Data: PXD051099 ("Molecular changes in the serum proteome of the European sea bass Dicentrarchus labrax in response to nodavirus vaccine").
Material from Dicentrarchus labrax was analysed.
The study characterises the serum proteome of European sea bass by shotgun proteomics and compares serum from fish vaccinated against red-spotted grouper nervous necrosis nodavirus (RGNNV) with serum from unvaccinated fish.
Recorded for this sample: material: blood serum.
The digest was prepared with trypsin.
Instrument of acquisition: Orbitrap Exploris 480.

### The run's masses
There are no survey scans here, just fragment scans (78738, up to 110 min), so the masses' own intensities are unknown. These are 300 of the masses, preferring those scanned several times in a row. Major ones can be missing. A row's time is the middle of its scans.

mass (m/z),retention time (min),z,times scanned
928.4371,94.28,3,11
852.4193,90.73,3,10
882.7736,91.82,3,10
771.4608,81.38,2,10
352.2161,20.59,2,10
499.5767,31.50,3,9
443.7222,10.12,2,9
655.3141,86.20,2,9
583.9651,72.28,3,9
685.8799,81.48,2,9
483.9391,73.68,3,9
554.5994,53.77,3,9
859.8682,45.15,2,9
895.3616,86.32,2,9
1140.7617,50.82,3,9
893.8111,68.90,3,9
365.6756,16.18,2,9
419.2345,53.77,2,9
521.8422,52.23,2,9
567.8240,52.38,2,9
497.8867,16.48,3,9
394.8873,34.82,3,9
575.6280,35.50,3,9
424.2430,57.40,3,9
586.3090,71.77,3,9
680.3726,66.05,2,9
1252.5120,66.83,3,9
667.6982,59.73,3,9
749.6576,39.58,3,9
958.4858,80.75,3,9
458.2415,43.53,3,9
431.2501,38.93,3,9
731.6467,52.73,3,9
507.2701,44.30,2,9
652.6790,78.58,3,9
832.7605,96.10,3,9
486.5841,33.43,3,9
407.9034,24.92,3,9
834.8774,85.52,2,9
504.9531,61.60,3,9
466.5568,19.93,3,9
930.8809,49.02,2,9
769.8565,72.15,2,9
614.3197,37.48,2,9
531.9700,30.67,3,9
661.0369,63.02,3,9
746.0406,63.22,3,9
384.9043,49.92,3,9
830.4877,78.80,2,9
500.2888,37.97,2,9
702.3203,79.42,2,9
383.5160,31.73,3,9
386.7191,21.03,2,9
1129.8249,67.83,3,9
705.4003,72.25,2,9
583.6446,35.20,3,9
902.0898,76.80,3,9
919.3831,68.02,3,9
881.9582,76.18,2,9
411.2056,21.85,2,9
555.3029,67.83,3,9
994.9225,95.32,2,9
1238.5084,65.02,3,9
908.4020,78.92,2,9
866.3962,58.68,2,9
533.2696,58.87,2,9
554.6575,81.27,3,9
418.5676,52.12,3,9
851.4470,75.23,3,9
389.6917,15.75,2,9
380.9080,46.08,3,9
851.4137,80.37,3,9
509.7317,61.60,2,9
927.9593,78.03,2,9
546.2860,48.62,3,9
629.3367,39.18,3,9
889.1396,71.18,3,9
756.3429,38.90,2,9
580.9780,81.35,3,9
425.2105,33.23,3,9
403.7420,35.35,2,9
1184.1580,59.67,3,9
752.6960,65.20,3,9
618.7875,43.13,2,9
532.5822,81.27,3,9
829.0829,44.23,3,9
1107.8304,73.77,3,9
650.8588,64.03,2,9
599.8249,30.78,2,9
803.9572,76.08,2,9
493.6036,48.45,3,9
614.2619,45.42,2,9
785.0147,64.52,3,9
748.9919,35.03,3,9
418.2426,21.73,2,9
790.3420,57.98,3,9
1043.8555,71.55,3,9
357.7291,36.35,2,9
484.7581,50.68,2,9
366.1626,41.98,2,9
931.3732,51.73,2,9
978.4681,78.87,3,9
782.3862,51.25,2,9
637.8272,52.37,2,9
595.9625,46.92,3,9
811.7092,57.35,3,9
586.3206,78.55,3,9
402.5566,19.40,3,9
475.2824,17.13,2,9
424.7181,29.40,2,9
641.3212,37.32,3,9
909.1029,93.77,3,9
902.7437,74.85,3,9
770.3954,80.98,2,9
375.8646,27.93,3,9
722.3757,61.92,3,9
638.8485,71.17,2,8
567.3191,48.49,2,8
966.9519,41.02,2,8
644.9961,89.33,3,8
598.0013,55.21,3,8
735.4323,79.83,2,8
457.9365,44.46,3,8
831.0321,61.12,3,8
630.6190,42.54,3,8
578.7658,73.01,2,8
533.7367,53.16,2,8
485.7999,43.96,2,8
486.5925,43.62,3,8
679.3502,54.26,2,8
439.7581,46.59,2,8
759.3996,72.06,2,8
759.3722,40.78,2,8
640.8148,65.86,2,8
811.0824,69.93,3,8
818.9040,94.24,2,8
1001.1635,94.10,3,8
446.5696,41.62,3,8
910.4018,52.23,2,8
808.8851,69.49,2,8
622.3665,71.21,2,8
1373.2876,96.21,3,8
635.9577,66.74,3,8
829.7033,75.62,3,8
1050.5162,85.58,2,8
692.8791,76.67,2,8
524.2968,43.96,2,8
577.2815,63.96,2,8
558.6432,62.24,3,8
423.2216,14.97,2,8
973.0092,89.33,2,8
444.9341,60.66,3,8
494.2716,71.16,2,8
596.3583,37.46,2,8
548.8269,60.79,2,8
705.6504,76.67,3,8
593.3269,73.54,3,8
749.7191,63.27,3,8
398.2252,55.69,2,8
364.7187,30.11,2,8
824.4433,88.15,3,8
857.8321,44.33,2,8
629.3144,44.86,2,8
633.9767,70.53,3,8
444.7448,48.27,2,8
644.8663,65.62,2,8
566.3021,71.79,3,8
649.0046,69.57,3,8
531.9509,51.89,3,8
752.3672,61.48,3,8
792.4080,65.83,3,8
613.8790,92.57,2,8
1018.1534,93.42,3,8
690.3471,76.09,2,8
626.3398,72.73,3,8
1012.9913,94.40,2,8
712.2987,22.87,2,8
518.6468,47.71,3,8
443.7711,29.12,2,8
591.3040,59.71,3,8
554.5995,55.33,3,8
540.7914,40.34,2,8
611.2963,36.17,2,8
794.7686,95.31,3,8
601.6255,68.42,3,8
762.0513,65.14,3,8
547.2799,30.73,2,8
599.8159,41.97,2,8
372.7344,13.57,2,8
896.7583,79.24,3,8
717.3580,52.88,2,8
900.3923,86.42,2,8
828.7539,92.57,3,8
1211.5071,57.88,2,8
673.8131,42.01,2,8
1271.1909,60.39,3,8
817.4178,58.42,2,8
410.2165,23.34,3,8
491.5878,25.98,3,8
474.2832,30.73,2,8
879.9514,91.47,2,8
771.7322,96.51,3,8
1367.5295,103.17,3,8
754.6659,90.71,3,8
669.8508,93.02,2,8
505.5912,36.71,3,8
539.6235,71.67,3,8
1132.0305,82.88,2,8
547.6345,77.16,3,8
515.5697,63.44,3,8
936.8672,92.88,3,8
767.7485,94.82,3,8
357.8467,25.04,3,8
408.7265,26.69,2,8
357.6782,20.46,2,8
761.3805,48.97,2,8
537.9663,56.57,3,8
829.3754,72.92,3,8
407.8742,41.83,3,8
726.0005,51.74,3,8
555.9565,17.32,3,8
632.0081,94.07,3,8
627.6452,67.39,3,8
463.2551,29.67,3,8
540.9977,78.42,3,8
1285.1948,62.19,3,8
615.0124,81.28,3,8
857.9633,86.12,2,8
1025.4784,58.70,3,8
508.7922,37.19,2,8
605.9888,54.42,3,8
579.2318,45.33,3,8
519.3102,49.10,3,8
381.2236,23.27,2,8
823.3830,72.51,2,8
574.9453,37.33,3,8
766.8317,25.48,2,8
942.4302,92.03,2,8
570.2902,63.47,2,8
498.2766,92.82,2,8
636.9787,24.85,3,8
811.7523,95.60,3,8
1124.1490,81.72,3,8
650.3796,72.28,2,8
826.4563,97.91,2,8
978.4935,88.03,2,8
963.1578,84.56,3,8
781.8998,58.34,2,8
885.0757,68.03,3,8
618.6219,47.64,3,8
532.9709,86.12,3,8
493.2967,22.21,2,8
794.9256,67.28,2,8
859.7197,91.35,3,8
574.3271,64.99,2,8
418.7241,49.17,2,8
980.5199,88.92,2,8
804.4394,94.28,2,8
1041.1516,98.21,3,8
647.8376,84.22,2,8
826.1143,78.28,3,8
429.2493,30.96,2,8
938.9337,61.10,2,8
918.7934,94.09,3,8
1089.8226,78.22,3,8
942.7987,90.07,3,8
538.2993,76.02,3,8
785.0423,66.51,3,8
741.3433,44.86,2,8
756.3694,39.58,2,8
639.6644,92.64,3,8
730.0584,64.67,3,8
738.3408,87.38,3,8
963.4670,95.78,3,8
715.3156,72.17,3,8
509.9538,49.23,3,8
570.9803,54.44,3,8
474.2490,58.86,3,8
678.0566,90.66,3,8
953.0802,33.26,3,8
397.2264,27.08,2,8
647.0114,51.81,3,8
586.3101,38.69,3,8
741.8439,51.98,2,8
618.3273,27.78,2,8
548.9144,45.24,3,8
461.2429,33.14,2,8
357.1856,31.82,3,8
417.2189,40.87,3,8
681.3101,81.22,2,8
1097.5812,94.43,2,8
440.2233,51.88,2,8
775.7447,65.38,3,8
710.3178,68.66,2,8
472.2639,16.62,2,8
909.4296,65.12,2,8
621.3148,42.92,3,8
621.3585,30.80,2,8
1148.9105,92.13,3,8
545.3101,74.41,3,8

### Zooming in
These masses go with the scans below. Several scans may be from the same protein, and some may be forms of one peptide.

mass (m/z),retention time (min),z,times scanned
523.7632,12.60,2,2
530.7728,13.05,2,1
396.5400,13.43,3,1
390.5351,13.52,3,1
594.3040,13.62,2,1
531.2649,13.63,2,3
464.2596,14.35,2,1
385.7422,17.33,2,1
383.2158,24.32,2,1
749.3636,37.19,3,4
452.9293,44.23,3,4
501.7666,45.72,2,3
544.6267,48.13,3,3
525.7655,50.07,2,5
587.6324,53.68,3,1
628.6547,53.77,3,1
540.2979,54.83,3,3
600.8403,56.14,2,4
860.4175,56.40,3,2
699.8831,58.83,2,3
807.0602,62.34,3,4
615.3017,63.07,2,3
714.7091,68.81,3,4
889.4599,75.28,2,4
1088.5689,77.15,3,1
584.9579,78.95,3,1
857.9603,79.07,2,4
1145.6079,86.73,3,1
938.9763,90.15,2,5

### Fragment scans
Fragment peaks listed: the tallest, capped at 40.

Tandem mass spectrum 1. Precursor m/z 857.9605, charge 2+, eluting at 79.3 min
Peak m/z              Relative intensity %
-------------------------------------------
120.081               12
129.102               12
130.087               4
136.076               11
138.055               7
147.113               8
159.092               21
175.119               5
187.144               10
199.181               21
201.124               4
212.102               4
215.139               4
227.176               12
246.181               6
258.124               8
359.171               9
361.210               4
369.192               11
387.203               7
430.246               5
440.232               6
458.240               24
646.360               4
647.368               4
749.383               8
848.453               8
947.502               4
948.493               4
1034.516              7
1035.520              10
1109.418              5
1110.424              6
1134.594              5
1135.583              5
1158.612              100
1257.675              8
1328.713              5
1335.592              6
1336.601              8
Proposed sequence: VTWAVPNVVTASDISR
Estimated probability: 99%
Source protein: Fibronectin (fn1b, A0A8C4HY70)
Explained peaks: 159.09 is immonium W; 175.12 is y1; 201.12 is b2; 212.10 is int. PN; 258.12 is int. WA; 359.17 is int. TWA; 369.19 is b3-H2O; 387.20 is b3; 430.25 is a4; 440.23 is b4-H2O; 458.24 is b4; 749.38 is y7; 848.45 is y8; 947.50 is y9; 1158.61 is y11; 1257.68 is y12; 1328.71 is y13

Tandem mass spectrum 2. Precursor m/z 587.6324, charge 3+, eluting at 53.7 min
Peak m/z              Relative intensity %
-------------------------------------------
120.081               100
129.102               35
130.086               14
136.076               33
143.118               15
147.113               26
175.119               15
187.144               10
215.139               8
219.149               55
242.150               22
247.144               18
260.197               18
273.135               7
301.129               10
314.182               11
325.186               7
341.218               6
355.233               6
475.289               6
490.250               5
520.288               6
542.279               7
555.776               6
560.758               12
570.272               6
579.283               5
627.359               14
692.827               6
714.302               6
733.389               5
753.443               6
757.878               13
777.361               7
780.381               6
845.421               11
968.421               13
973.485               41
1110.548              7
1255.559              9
Proposed sequence: FVIQYHPVATDDDIK
Estimated probability: 99%
Source protein: Fibronectin (fn1b, A0A8C4HY70)
Explained peaks: 120.08 is immonium F; 129.10 is y1-H2O; 130.09 is y1-NH3; 136.08 is immonium Y; 147.11 is y1; 219.15 is a2; 242.15 is int. IQ; 247.14 is b2; 260.20 is y2; 273.14 is int. YH-CO; 301.13 is int. YH; 341.22 is int. VIQ; 490.25 is y4; 555.78 is y10 2+; 692.83 is y12-NH3 2+; 757.88 is y13 2+; 777.36 is y7; 973.49 is y9; 1110.55 is y10

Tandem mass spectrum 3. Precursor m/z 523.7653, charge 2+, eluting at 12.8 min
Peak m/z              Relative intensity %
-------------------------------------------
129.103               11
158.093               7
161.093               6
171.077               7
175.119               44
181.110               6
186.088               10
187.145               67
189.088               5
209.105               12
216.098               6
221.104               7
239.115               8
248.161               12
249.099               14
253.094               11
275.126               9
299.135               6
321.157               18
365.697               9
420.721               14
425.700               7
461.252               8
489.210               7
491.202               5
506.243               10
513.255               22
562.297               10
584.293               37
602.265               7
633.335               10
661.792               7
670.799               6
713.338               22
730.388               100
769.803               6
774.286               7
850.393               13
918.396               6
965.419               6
Proposed sequence: TSQPATGTQR
Estimated probability: 99%
Source protein: Fibronectin (fn1b, A0A8C4HY70)
Explained peaks: 158.09 is y1-NH3; 161.09 is a2; 171.08 is b2-H2O; 175.12 is y1; 189.09 is b2; 299.14 is b3-H2O; 365.70 is y7 2+; 420.72 is y8-H2O 2+; 461.25 is y4; 562.30 is y5; 633.34 is y6; 730.39 is y7

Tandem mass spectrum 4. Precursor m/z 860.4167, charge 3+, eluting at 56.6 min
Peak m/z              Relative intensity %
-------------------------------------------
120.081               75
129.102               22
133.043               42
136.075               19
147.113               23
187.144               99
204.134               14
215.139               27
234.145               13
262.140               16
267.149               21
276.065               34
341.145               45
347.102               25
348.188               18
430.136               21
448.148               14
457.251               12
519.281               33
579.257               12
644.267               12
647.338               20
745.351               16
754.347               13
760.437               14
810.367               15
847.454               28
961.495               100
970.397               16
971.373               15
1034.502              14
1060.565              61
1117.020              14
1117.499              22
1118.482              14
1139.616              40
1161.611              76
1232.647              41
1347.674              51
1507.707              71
Proposed sequence: NLRPDTQYTATFHSELDNELSK
Estimated probability: 60%
Source protein: Fibronectin (fn1b, A0A8C4HY70), if the peptide is right
Explained peaks: 120.08 is immonium F; 129.10 is y1-H2O; 136.08 is immonium Y; 147.11 is y1; 234.15 is y2; 1034.50 is y9; 1117.02 is b19 2+

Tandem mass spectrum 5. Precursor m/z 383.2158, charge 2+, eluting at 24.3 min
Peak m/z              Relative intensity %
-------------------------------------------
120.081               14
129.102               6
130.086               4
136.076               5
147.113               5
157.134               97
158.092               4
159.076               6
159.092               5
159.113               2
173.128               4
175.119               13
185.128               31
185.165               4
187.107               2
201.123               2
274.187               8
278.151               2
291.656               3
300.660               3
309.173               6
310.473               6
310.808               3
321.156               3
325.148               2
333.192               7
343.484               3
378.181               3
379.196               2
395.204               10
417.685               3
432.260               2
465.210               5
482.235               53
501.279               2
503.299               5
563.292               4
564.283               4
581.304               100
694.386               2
Proposed sequence: AIVSGYR
Estimated probability: 99%
Source protein: Fibronectin (fn1b, A0A8C4HY70)
Explained peaks: 136.08 is immonium Y; 157.13 is a2; 158.09 is y1-NH3; 159.11 is int. VS-CO; 175.12 is y1; 185.13 is b2; 187.11 is int. VS; 321.16 is y2-NH3; 378.18 is y3-NH3; 395.20 is y3; 465.21 is y4-NH3; 482.24 is y4; 563.29 is y5-H2O; 564.28 is y5-NH3; 581.30 is y5; 694.39 is y6

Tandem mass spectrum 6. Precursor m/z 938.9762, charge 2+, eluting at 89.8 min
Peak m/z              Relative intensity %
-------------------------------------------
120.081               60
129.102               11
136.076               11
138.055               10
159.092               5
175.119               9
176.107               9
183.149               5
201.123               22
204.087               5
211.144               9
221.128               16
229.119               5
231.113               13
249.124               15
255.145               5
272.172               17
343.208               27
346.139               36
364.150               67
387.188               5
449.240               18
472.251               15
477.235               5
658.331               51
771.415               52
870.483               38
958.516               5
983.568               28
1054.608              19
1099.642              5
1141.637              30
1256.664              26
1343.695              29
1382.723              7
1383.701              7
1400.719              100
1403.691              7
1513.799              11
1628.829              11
Proposed sequence: FTDIGSDSALVIWEAPR
Estimated probability: 99%
Source protein: Fibronectin (fn1b, A0A8C4HY70)
Explained peaks: 120.08 is immonium F; 159.09 is immonium W; 175.12 is y1; 201.12 is int. DI-CO; 221.13 is a2; 229.12 is int. DI; 231.11 is b2-H2O; 249.12 is b2; 255.15 is y2-NH3; 272.17 is y2; 343.21 is y3; 346.14 is b3-H2O; 364.15 is b3; 387.19 is int. TDIG; 449.24 is a4; 472.25 is y4; 477.24 is b4; 658.33 is y5; 771.42 is y6; 870.48 is y7; 983.57 is y8; 1054.61 is y9; 1141.64 is y10; 1256.66 is y11; 1343.70 is y12; 1383.70 is y13-NH3; 1400.72 is y13; 1513.80 is y14; 1628.83 is y15

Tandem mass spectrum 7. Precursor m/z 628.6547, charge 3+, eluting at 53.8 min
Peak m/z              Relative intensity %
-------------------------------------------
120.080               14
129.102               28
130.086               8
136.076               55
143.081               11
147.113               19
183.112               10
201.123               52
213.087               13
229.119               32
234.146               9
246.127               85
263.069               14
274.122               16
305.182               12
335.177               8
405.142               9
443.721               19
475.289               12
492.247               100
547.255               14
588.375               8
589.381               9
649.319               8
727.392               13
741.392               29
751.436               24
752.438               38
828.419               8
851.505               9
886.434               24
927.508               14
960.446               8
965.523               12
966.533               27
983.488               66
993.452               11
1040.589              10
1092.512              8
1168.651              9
Proposed sequence: VESSPDTGALTVHWVASK
Estimated probability: 99%
Source protein: Fibronectin (fn1b, A0A8C4HY70)
Explained peaks: 129.10 is y1-H2O; 130.09 is y1-NH3; 147.11 is y1; 201.12 is a2; 229.12 is b2; 234.15 is y2; 305.18 is y3; 727.39 is y6; 741.39 is y14 2+; 828.42 is y16 2+; 927.51 is y8; 1040.59 is y9; 1168.65 is y11
Probably mixed in: AAM(ox)DVYLTQVK [z=2] - 143.08 is b2; 405.14 is b4; 475.29 is y4; 588.38 is y5; 751.44 is y6

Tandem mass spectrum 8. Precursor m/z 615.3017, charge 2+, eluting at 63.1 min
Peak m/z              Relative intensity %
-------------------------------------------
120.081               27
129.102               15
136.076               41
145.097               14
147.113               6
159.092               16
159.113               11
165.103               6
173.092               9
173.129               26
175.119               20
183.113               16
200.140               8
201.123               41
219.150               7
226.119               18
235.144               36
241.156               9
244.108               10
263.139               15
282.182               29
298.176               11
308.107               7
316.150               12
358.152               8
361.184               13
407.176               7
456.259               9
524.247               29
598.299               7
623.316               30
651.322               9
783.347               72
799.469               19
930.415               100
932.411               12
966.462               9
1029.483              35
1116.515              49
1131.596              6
Proposed sequence: ISVFC(cam)VYGER
Estimated probability: 99%
Source protein: Fibronectin (fn1b, A0A8C4HY70)
Explained peaks: 120.08 is immonium F; 136.08 is immonium Y; 173.13 is a2; 175.12 is y1; 183.11 is b2-H2O; 201.12 is b2; 235.14 is int. VY-CO; 263.14 is int. VY; 282.18 is b3-H2O; 308.11 is int. FC(cam); 361.18 is y3; 407.18 is int. VFC(cam); 524.25 is y4; 623.32 is y5; 783.35 is y6; 930.42 is y7; 1029.48 is y8; 1116.52 is y9

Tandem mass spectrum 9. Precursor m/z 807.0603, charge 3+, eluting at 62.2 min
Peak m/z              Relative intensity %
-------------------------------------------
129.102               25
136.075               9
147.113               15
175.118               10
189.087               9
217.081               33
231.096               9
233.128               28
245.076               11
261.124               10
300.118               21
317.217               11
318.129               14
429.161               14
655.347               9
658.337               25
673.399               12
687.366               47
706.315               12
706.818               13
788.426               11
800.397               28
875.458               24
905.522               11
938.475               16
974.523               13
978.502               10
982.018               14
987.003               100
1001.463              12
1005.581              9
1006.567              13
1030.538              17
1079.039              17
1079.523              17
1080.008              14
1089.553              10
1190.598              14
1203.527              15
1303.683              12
Proposed sequence: TDTEPPTDMKLTDVSDNAITVR
Estimated probability: 99%
Source protein: Fibronectin (fn1b, A0A8C4HY70)
Explained peaks: 175.12 is y1; 189.09 is a2; 217.08 is b2; 231.10 is int. TE; 300.12 is b3-H2O; 318.13 is b3; 429.16 is b4-H2O; 673.40 is y6; 788.43 is y7; 875.46 is y8; 938.48 is y17 2+; 974.52 is y9; 987.00 is y18 2+; 1089.55 is y10; 1190.60 is y11; 1303.68 is y12

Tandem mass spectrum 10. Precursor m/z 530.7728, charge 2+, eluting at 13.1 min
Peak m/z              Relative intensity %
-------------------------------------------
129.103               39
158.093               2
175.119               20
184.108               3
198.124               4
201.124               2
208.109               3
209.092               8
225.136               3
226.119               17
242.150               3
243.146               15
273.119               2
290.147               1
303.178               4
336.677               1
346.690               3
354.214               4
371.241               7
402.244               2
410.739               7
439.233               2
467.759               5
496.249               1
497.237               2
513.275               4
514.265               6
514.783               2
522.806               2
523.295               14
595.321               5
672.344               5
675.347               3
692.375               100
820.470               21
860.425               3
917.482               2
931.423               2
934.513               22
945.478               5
Proposed sequence: VTSTPTNGQR
Estimated probability: 90%
Source protein: Fibronectin (fn1b, A0A8C4HY70)
Explained peaks: 158.09 is y1-NH3; 175.12 is y1; 201.12 is b2; 303.18 is y2; 336.68 is y6 2+; 672.34 is y6; 860.43 is y8

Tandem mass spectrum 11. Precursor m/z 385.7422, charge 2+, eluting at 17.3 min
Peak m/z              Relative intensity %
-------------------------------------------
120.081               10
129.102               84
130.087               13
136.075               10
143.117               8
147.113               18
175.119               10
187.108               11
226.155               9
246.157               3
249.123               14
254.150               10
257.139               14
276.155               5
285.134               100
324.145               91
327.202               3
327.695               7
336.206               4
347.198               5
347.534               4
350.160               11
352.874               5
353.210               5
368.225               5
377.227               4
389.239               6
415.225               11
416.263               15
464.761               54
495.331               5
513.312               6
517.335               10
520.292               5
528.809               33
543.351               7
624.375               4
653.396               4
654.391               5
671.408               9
Proposed sequence: no reliable match

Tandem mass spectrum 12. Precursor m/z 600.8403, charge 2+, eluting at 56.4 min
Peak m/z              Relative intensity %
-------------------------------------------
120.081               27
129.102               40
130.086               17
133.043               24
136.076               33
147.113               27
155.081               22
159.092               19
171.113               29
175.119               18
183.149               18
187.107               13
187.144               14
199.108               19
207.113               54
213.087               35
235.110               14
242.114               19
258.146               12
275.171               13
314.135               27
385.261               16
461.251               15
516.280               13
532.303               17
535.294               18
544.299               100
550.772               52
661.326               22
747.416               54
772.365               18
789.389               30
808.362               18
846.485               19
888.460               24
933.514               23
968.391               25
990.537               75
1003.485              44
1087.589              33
Proposed sequence: IPGSVSQFPLR
Estimated probability: 99%
Source protein: Fibronectin (fn1b, A0A8C4HY70)
Explained peaks: 120.08 is immonium F; 175.12 is y1; 183.15 is a2; 242.11 is int. PGS; 535.29 is y10-H2O 2+; 544.30 is y10 2+; 747.42 is y6; 846.49 is y7; 933.51 is y8; 990.54 is y9; 1087.59 is y10

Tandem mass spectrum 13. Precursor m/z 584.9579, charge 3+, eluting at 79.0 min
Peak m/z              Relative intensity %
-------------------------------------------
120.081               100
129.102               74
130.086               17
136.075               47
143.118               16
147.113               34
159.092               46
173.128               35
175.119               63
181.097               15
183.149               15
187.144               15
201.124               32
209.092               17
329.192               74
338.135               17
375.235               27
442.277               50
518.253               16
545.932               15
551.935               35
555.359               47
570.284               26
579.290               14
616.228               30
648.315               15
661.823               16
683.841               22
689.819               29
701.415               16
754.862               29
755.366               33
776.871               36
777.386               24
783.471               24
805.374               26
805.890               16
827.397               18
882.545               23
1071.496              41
Proposed sequence: VTWAVPNVVTASDISR plus a calcium ion in place of two protons (+37.947 Da), site not determined
Estimated probability: 35%
Source protein: Fibronectin (fn1b, A0A8C4HY70), if the peptide is right
Explained peaks: 159.09 is immonium W; 173.13 is a2; 175.12 is y1; 201.12 is b2; 375.24 is y3; 518.25 is y14 3+; 551.94 is y15 3+; 648.32 is y12 2+; 683.84 is y13 2+; 776.87 is y14 2+; 827.40 is y15 2+

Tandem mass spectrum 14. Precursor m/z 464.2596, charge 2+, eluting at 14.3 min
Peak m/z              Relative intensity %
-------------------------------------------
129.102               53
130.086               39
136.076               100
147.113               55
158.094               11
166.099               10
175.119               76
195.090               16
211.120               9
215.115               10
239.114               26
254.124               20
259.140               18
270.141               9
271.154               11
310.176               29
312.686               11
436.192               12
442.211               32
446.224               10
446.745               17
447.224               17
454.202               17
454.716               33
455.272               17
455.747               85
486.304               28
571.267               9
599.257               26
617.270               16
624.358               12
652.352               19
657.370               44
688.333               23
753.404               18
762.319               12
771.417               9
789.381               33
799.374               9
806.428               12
Proposed sequence: NRGNPITR
Estimated probability: 95%
Source protein: Fibronectin (fn1b, A0A8C4HY70)
Explained peaks: 158.09 is y1-NH3; 175.12 is y1; 254.12 is b2-NH3; 259.14 is y2-NH3; 270.14 is b5 2+; 271.15 is b2; 442.21 is b4; 455.75 is parent-NH3 2+; 486.30 is y4; 624.36 is a6; 652.35 is b6; 657.37 is y6; 753.40 is b7

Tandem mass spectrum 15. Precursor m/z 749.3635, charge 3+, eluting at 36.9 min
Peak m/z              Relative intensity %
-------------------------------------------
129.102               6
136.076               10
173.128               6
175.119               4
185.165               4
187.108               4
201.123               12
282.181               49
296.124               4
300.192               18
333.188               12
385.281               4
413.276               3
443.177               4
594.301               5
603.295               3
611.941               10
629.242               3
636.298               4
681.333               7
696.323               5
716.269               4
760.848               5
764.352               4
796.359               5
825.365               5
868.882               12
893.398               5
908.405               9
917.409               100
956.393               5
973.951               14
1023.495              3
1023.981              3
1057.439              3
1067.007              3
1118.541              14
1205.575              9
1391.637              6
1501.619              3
Proposed sequence: LSVLPSEEGESPKEQTSDTGR
Estimated probability: 99%
Source protein: Fibronectin (fn1b, A0A8C4HY70)
Explained peaks: 173.13 is a2; 175.12 is y1; 187.11 is int. SV; 201.12 is b2; 282.18 is b3-H2O; 300.19 is b3; 333.19 is y3; 385.28 is a4; 413.28 is b4; 443.18 is int. PSEE; 603.30 is y11 2+; 629.24 is int. PSEEGE; 636.30 is y6; 696.32 is y13 2+; 760.85 is y14 2+; 764.35 is y7; 825.37 is y15 2+; 868.88 is y16 2+; 893.40 is y8; 908.41 is y17-H2O 2+; 917.41 is y17 2+; 973.95 is y18 2+; 1067.01 is y20 2+; 1118.54 is y10; 1205.58 is y11; 1391.64 is y13

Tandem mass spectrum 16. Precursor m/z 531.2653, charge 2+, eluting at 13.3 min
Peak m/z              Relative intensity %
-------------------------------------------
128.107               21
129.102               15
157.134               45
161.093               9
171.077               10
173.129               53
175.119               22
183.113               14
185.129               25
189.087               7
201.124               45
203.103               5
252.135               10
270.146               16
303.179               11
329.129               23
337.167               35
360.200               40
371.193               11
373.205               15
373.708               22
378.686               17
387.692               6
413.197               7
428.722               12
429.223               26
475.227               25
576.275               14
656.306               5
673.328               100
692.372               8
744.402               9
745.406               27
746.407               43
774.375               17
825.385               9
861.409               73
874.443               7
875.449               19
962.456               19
Relative to scan 10, the neutral mass is about 0.99 Da heavier. Recurring here: scan 10's b2, y1 and y2. Moved by the same mass, divided by the ion's charge: scan 10's y6 to 673.33, y6 2+ to 337.17, y8 to 861.41.
Proposed sequence: VTSTPTN(deam)GQR
Estimated probability: 99%
Source protein: Fibronectin (fn1b, A0A8C4HY70)
Explained peaks: 161.09 is int. TS-CO; 171.08 is int. TS-H2O; 173.13 is a2; 175.12 is y1; 183.11 is b2-H2O; 189.09 is int. TS; 201.12 is b2; 270.15 is b3-H2O; 303.18 is y2; 337.17 is y6 2+; 360.20 is y3; 371.19 is b4-H2O; 378.69 is y7-H2O 2+; 387.69 is y7 2+; 475.23 is y4; 576.28 is y5; 656.31 is y6-NH3; 673.33 is y6; 774.38 is y7; 861.41 is y8; 962.46 is y9

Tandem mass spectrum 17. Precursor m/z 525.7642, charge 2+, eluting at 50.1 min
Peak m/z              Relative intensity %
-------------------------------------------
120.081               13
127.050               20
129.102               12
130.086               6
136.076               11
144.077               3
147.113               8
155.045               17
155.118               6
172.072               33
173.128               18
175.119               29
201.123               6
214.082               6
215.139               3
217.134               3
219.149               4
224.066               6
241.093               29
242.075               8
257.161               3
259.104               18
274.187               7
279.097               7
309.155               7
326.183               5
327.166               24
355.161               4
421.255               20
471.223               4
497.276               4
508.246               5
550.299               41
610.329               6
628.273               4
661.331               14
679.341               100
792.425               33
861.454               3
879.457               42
Proposed sequence: GNSLEEFVR
Estimated probability: 99%
Source protein: Fibronectin (fn1b, A0A8C4HY70)
Explained peaks: 120.08 is immonium F; 144.08 is a2; 155.05 is b2-NH3; 172.07 is b2; 173.13 is int. SL-CO; 175.12 is y1; 201.12 is int. SL; 241.09 is b3-H2O; 242.08 is b3-NH3; 257.16 is y2-NH3; 259.10 is b3; 274.19 is y2; 355.16 is b4-NH3; 421.26 is y3; 550.30 is y4; 661.33 is y5-H2O; 679.34 is y5; 792.43 is y6; 861.45 is y7-H2O; 879.46 is y7

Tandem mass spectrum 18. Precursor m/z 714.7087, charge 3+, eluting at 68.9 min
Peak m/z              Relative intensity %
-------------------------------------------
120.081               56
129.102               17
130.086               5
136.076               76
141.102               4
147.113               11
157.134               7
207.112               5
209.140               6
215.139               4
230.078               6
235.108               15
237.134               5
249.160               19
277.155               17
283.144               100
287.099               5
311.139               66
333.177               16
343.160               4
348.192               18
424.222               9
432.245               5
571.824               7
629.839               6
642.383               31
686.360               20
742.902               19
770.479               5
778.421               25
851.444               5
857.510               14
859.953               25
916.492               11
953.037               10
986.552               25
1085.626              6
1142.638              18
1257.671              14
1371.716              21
Proposed sequence: FYIYAINDGVESKPLVGEK
Estimated probability: 99%
Source protein: Fibronectin (fn1b, A0A8C4HY70)
Explained peaks: 120.08 is immonium F; 129.10 is y1-H2O; 130.09 is y1-NH3; 136.08 is immonium Y; 147.11 is y1; 207.11 is int. YA-CO; 230.08 is int. ND; 235.11 is int. YA; 249.16 is int. YI-CO; 277.16 is int. YI; 283.14 is a2; 287.10 is int. NDG; 311.14 is b2; 333.18 is y3; 343.16 is int. IND; 348.19 is int. IYA; 424.22 is b3; 432.25 is y4; 571.82 is y11 2+; 642.38 is y6; 686.36 is y13 2+; 742.90 is y14 2+; 770.48 is y7; 778.42 is y15 2+; 851.44 is y16-NH3 2+; 857.51 is y8; 859.95 is y16 2+; 916.49 is y17 2+; 986.55 is y9; 1085.63 is y10; 1142.64 is y11; 1257.67 is y12; 1371.72 is y13

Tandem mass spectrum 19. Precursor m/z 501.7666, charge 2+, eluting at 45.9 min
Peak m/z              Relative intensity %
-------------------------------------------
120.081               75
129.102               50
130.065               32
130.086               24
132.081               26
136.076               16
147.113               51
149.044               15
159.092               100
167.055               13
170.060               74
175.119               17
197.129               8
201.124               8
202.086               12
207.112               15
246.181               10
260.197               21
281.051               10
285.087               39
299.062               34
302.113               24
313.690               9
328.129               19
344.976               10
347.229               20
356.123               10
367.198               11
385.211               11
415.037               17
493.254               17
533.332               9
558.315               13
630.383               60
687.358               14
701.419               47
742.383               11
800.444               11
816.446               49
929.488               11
Proposed sequence: WDAPSVTVK
Estimated probability: 99%
Source protein: Fibronectin (fn1b, A0A8C4HY70)
Explained peaks: 129.10 is y1-H2O; 130.09 is y1-NH3; 147.11 is y1; 159.09 is immonium W; 201.12 is int. VT; 246.18 is y2; 302.11 is b2; 347.23 is y3; 493.25 is parent-NH3 2+; 533.33 is y5; 630.38 is y6; 701.42 is y7; 816.45 is y8
Probably mixed in: M(ox)DVSKEIEFHVR [z=3] - 175.12 is y1; 558.32 is y4; 687.36 is y5; 800.44 is y6; 929.49 is y7

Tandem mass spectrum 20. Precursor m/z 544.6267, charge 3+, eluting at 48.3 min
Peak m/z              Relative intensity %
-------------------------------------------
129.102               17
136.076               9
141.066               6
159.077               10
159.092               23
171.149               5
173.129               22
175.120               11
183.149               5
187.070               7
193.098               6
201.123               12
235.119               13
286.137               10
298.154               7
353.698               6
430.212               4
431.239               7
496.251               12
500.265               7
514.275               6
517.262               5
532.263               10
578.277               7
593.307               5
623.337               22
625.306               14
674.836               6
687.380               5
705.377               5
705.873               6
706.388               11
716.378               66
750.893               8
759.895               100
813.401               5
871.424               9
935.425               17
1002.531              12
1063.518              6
Proposed sequence: ISWSRPQAPITGYR
Estimated probability: 99%
Source protein: Fibronectin (fn1b, A0A8C4HY70)
Explained peaks: 136.08 is immonium Y; 141.07 is int. TG-H2O; 159.08 is int. TG; 159.09 is immonium W; 173.13 is a2; 175.12 is y1; 201.12 is b2; 353.70 is y6 2+; 496.25 is y4; 623.34 is y11 2+; 706.39 is y6; 716.38 is y12 2+; 750.89 is y13-H2O 2+; 759.90 is y13 2+; 1002.53 is y9
Probably mixed in: ADVVWKDEIM(ox)NAAR [z=3] - 187.07 is b2; 286.14 is b3; 431.24 is y4; 935.43 is y8; 1063.52 is y9

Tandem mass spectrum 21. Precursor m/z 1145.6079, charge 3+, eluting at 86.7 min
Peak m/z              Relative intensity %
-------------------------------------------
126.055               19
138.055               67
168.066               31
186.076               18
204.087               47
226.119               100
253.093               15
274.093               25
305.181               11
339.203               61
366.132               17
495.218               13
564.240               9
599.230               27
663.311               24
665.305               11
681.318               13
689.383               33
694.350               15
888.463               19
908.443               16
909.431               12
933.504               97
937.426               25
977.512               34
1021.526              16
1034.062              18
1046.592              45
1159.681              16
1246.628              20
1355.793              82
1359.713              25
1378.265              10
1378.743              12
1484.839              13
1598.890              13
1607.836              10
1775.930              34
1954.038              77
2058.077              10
Proposed sequence: DHLESVPVSTIVTPALPAPTNLQFGGVGPDHIR
Estimated probability: 60%
Source protein: Fibronectin (fn1b, A0A8C4HY70), if the peptide is right
Explained peaks: 253.09 is b2; 495.22 is b4; 564.24 is b5-H2O; 663.31 is b6-H2O; 681.32 is b6; 694.35 is y6; 888.46 is y17 2+; 1378.74 is b13; 1607.84 is y15; 1775.93 is y17

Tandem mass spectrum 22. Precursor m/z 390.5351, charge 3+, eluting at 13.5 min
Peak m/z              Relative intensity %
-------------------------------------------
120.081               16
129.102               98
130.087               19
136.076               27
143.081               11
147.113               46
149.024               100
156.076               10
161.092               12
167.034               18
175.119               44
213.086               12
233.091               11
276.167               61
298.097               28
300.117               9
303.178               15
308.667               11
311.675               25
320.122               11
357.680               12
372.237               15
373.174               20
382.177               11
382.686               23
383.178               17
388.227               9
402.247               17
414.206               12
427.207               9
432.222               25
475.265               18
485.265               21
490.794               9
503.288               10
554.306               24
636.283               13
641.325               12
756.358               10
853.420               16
Proposed sequence: STKPDSPS(-h2o)NVR
Estimated probability: 40%
Alternatives: STKPDS(-h2o)PSNVR, 35%; STKPD(-h2o)SPSNVR, 10%
The peaks do not settle the modification site.
Source protein: Fibronectin (fn1b, A0A8C4HY70)
Explained peaks (first sequence): 161.09 is a2; 175.12 is y1; 382.69 is b8-H2O 2+; 383.18 is b8-NH3 2+; 388.23 is y3; 427.21 is y8 2+; 554.31 is y5; 641.33 is y6; 756.36 is y7; 853.42 is y8

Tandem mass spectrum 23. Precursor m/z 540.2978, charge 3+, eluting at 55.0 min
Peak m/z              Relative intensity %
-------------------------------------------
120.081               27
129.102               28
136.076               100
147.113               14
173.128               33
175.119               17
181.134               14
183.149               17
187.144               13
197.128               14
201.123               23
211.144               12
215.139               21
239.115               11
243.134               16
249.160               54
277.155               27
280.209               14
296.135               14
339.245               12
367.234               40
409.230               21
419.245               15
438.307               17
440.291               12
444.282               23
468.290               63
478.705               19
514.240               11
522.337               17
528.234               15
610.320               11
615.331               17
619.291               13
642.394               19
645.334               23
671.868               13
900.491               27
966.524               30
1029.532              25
Proposed sequence: LYLSIEGSNPIEKR
Estimated probability: 90%
Source protein: Fibronectin (fn1b, A0A8C4HY70)
Explained peaks: 136.08 is immonium Y; 175.12 is y1; 249.16 is a2; 277.16 is b2; 615.33 is y11 2+; 642.39 is y5; 671.87 is y12 2+; 900.49 is y8; 1029.53 is y9

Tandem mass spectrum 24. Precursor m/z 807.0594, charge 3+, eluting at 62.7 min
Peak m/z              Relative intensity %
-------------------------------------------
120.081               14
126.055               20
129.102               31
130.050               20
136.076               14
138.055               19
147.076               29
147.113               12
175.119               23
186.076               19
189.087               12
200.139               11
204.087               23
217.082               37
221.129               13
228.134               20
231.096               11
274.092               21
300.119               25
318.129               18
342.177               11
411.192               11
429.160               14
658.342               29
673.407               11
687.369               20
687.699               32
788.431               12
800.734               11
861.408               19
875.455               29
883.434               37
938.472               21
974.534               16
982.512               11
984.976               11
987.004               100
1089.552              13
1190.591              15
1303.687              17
Same precursor as scan 9 and at about the same time. Shared peaks include scan 9's y7, y8, y9, y10, y11, y12, y17 2+ and y18 2+.
Proposed sequence: TDTEPPTDMKLTDVSDNAITVR
Estimated probability: 99%
Source protein: Fibronectin (fn1b, A0A8C4HY70)
Explained peaks: 175.12 is y1; 189.09 is a2; 217.08 is b2; 231.10 is int. TE; 300.12 is b3-H2O; 318.13 is b3; 429.16 is b4-H2O; 673.41 is y6; 788.43 is y7; 875.46 is y8; 938.47 is y17 2+; 974.53 is y9; 987.00 is y18 2+; 1089.55 is y10; 1190.59 is y11; 1303.69 is y12

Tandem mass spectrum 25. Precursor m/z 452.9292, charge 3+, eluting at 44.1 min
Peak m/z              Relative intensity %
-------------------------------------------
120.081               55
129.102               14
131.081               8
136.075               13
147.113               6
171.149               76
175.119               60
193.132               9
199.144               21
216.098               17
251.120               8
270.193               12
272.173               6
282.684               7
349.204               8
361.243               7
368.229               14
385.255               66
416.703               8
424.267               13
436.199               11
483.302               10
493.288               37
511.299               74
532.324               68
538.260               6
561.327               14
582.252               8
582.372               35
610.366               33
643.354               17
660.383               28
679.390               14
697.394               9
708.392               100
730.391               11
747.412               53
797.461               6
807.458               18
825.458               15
Proposed sequence: RIPGSVSQFPLR
Estimated probability: 99%
Source protein: Fibronectin (fn1b, A0A8C4HY70)
Explained peaks: 120.08 is immonium F; 175.12 is y1; 193.13 is y3 2+; 216.10 is int. SQ; 270.19 is b2; 349.20 is b7 2+; 368.23 is y3-NH3; 385.26 is y3; 424.27 is b4; 483.30 is a5; 493.29 is b5-H2O; 511.30 is b5; 532.32 is y4; 582.37 is a6; 610.37 is b6; 643.35 is y5-NH3; 660.38 is y5; 679.39 is b7-H2O; 697.39 is b7; 730.39 is y6-NH3; 747.41 is y6; 797.46 is a8; 825.46 is b8
Probably mixed in: VVFAETLK [z=2] - 147.11 is y1; 199.14 is b2; 361.24 is y3; 561.33 is y5; 708.39 is y6; 807.46 is y7

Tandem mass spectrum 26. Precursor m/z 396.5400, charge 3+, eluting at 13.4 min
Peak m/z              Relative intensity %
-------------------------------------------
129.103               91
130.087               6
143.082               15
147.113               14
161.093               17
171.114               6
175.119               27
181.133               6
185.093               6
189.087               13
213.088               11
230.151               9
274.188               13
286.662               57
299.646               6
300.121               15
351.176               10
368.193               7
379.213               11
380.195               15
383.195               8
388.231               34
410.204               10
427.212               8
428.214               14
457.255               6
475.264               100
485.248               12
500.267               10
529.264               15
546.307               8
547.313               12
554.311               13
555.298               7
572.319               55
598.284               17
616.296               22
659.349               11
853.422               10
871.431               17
Proposed sequence: STKPDSPSNVR
Estimated probability: 99%
Source protein: Fibronectin (fn1b, A0A8C4HY70)
Explained peaks: 161.09 is a2; 175.12 is y1; 185.09 is int. SP; 189.09 is b2; 213.09 is int. PD; 230.15 is int. TK; 274.19 is y2; 286.66 is y5 2+; 299.65 is b6-H2O 2+; 300.12 is int. PDS; 388.23 is y3; 427.21 is y8-H2O 2+; 428.21 is int. KPDS; 457.26 is y4-H2O; 475.26 is y4; 500.27 is y9 2+; 529.26 is b5; 554.31 is y5-H2O; 572.32 is y5; 598.28 is b6-H2O; 616.30 is b6; 659.35 is y6; 853.42 is y8-H2O; 871.43 is y8

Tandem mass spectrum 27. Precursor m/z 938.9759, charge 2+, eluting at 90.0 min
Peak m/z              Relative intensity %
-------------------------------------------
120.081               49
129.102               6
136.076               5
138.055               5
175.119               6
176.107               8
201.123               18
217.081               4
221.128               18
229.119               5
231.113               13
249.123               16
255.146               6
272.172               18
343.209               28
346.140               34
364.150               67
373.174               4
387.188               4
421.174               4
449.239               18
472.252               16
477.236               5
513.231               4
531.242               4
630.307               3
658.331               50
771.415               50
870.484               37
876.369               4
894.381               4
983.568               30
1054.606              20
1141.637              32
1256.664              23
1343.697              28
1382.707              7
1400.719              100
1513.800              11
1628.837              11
Same precursor as scan 6 and at about the same time. Shared peaks include scan 6's y8, y9, y10, y11, y12, y13, y14 and y15.
Proposed sequence: FTDIGSDSALVIWEAPR
Estimated probability: 99%
Source protein: Fibronectin (fn1b, A0A8C4HY70)
Explained peaks: 120.08 is immonium F; 175.12 is y1; 201.12 is int. DI-CO; 217.08 is int. TD; 221.13 is a2; 229.12 is int. DI; 231.11 is b2-H2O; 249.12 is b2; 255.15 is y2-NH3; 272.17 is y2; 343.21 is y3; 346.14 is b3-H2O; 364.15 is b3; 373.17 is int. DIGS; 387.19 is int. TDIG; 449.24 is a4; 472.25 is y4; 477.24 is b4; 658.33 is y5; 771.42 is y6; 870.48 is y7; 876.37 is b9-H2O; 894.38 is b9; 983.57 is y8; 1054.61 is y9; 1141.64 is y10; 1256.66 is y11; 1343.70 is y12; 1382.71 is y13-H2O; 1400.72 is y13; 1513.80 is y14; 1628.84 is y15

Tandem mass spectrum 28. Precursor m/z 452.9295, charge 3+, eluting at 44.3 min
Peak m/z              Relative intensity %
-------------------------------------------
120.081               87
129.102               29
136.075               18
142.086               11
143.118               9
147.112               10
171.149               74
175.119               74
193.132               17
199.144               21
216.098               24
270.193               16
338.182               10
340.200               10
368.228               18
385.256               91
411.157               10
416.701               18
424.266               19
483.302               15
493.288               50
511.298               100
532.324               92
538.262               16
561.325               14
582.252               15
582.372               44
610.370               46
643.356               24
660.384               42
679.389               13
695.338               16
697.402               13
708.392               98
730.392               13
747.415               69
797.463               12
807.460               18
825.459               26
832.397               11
The same precursor as scan 25 and at about the same time. Recurring here: scan 25's b7, b8, y1, y3, y3 2+, y4, y5 and y6.
Proposed sequence: RIPGSVSQFPLR
Estimated probability: 99%
Source protein: Fibronectin (fn1b, A0A8C4HY70)
Explained peaks: 120.08 is immonium F; 175.12 is y1; 193.13 is y3 2+; 216.10 is int. SQ; 270.19 is b2; 340.20 is b7-H2O 2+; 368.23 is y3-NH3; 385.26 is y3; 424.27 is b4; 483.30 is a5; 493.29 is b5-H2O; 511.30 is b5; 532.32 is y4; 582.37 is a6; 610.37 is b6; 643.36 is y5-NH3; 660.38 is y5; 679.39 is b7-H2O; 697.40 is b7; 730.39 is y6-NH3; 747.42 is y6; 797.46 is a8; 825.46 is b8

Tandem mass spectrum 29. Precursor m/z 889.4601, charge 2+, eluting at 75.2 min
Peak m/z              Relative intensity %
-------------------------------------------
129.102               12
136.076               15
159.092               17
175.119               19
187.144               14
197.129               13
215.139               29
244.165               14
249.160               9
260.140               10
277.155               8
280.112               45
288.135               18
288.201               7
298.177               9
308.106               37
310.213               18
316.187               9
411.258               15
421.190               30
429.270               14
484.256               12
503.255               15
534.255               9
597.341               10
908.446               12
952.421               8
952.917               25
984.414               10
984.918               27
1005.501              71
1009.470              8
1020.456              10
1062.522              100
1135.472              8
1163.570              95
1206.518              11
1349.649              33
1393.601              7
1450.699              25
Proposed sequence: ITITWTGPPSEVTGYR
Estimated probability: 99%
Source protein: Fibronectin (fn1b, A0A8C4HY70)
Explained peaks: 136.08 is immonium Y; 159.09 is immonium W; 175.12 is y1; 187.14 is a2; 197.13 is b2-H2O; 215.14 is b2; 260.14 is int. TW-CO; 288.14 is int. TW; 298.18 is int. TIT-H2O; 310.21 is b3-H2O; 316.19 is int. TIT; 411.26 is b4-H2O; 429.27 is b4; 503.26 is y9 2+; 597.34 is b5-H2O; 908.45 is y8; 1005.50 is y9; 1062.52 is y10; 1163.57 is y11; 1349.65 is y12; 1450.70 is y13

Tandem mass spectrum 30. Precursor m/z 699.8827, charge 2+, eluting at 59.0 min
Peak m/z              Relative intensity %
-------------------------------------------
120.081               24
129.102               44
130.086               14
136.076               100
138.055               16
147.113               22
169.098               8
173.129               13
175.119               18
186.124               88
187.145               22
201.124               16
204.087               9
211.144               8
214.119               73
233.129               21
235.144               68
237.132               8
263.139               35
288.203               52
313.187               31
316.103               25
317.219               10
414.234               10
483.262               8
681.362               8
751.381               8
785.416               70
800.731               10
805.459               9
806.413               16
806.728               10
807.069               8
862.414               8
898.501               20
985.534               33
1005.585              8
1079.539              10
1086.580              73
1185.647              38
Proposed sequence: NVVTSLSPPTDLR
Estimated probability: 99%
Source protein: Fibronectin (fn1b, A0A8C4HY70)
Explained peaks: 173.13 is int. VT-CO; 175.12 is y1; 186.12 is a2; 201.12 is int. VT; 214.12 is b2; 288.20 is y2; 313.19 is b3; 414.23 is b4; 483.26 is b5-H2O; 681.36 is y6-NH3; 785.42 is y7; 898.50 is y8; 985.53 is y9; 1086.58 is y10; 1185.65 is y11

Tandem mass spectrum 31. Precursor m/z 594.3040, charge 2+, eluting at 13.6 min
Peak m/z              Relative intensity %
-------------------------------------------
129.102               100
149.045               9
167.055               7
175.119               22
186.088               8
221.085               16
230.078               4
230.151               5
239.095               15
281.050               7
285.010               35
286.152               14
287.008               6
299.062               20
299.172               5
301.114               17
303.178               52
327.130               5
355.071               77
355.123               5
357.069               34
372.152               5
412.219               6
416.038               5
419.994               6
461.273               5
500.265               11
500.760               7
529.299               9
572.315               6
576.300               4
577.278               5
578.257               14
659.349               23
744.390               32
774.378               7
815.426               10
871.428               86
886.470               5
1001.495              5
Same neutral mass as scan 26, at another charge and at about the same time. Shared peaks include scan 26's y1, y5, y6, y8 and y9 2+.
Proposed sequence: STKPDSPSNVR
Estimated probability: 99%
Source protein: Fibronectin (fn1b, A0A8C4HY70)
Explained peaks: 175.12 is y1; 299.17 is b3-H2O; 500.27 is y9 2+; 572.32 is y5; 659.35 is y6; 774.38 is y7; 871.43 is y8

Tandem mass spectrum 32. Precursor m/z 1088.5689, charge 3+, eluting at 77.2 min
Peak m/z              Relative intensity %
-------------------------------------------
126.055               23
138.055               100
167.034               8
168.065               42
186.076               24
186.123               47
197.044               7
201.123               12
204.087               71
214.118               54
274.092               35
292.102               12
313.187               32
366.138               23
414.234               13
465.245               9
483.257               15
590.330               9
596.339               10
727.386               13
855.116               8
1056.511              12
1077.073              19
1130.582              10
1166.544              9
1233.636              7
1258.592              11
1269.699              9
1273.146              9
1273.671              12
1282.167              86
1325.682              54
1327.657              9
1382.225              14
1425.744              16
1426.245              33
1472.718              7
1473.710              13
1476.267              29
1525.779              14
Against scan 30, this peptide measures about 1864.93 Da heavier. The peaks in common include scan 30's b2, b3 and b4.
Proposed sequence: NVVTSLSPPTDLRVESSPDTGALTVHWVASK
Estimated probability: 90%
Source protein: Fibronectin (fn1b, A0A8C4HY70)
Explained peaks: 186.12 is a2; 201.12 is int. VT; 214.12 is b2; 313.19 is b3; 414.23 is b4; 483.26 is b5-H2O; 590.33 is y5; 596.34 is b6-H2O; 727.39 is y6; 1077.07 is y20 2+; 1233.64 is y23 2+; 1269.70 is y12; 1273.15 is y24-H2O 2+; 1273.67 is y24-NH3 2+; 1282.17 is y24 2+; 1325.68 is y25 2+; 1382.23 is y26 2+; 1425.74 is y27 2+; 1426.25 is y27 2+ M+1; 1476.27 is y28 2+; 1525.78 is y29 2+

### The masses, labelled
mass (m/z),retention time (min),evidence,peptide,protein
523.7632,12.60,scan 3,TSQPATGTQR,fn1b
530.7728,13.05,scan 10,VTSTPTNGQR,fn1b
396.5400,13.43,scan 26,STKPDSPSNVR,fn1b
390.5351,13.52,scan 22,STKPDSPS(-h2o)NVR (site uncertain),fn1b
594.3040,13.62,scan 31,STKPDSPSNVR,fn1b
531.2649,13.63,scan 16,VTSTPTN(deam)GQR,fn1b
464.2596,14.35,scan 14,NRGNPITR,fn1b
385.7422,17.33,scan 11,unlabelled,-
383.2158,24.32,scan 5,AIVSGYR,fn1b
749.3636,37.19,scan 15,LSVLPSEEGESPKEQTSDTGR,fn1b
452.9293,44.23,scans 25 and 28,RIPGSVSQFPLR,fn1b
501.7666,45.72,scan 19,WDAPSVTVK,fn1b
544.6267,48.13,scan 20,ISWSRPQAPITGYR,fn1b
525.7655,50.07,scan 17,GNSLEEFVR,fn1b
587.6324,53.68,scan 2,FVIQYHPVATDDDIK,fn1b
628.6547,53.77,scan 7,VESSPDTGALTVHWVASK,fn1b
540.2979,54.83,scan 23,LYLSIEGSNPIEKR,fn1b
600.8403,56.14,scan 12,IPGSVSQFPLR,fn1b
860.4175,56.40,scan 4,NLRPDTQYTATFHSELDNELSK (uncertain),"fn1b, if the peptide is right"
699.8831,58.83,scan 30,NVVTSLSPPTDLR,fn1b
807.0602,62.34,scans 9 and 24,TDTEPPTDMKLTDVSDNAITVR,fn1b
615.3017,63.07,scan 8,ISVFC(cam)VYGER,fn1b
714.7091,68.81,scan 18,FYIYAINDGVESKPLVGEK,fn1b
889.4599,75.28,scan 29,ITITWTGPPSEVTGYR,fn1b
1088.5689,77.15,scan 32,NVVTSLSPPTDLRVESSPDTGALTVHWVASK,fn1b
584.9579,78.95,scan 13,"VTWAVPNVVTASDISR and a calcium ion in place of two protons (+37.947 Da), position not fixed by the fragments (only a guess)","fn1b, if the peptide is right"
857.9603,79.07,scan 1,VTWAVPNVVTASDISR,fn1b
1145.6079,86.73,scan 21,DHLESVPVSTIVTPALPAPTNLQFGGVGPDHIR (uncertain),"fn1b, if the peptide is right"
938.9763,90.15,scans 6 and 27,FTDIGSDSALVIWEAPR,fn1b

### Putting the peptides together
- Scans 1, 2, 3, 5, 6, 7, 8, 9, 10, 12, 14, 15, 16, 17, 18, 19, 20, 22, 23, 24, 25, 26, 27, 28, 29, 30, 31 and 32: 22 peptides of Fibronectin (fn1b, A0A8C4HY70). These scans cover residues 817-830, 911-926, 965-1043, 1106-1126, 1150-1188, 1197-1215, 1274-1304, 1328-1347, 1459-1467 and 1530-1551 of its 2368 residues. Scans 4, 13 and 21 may belong here too.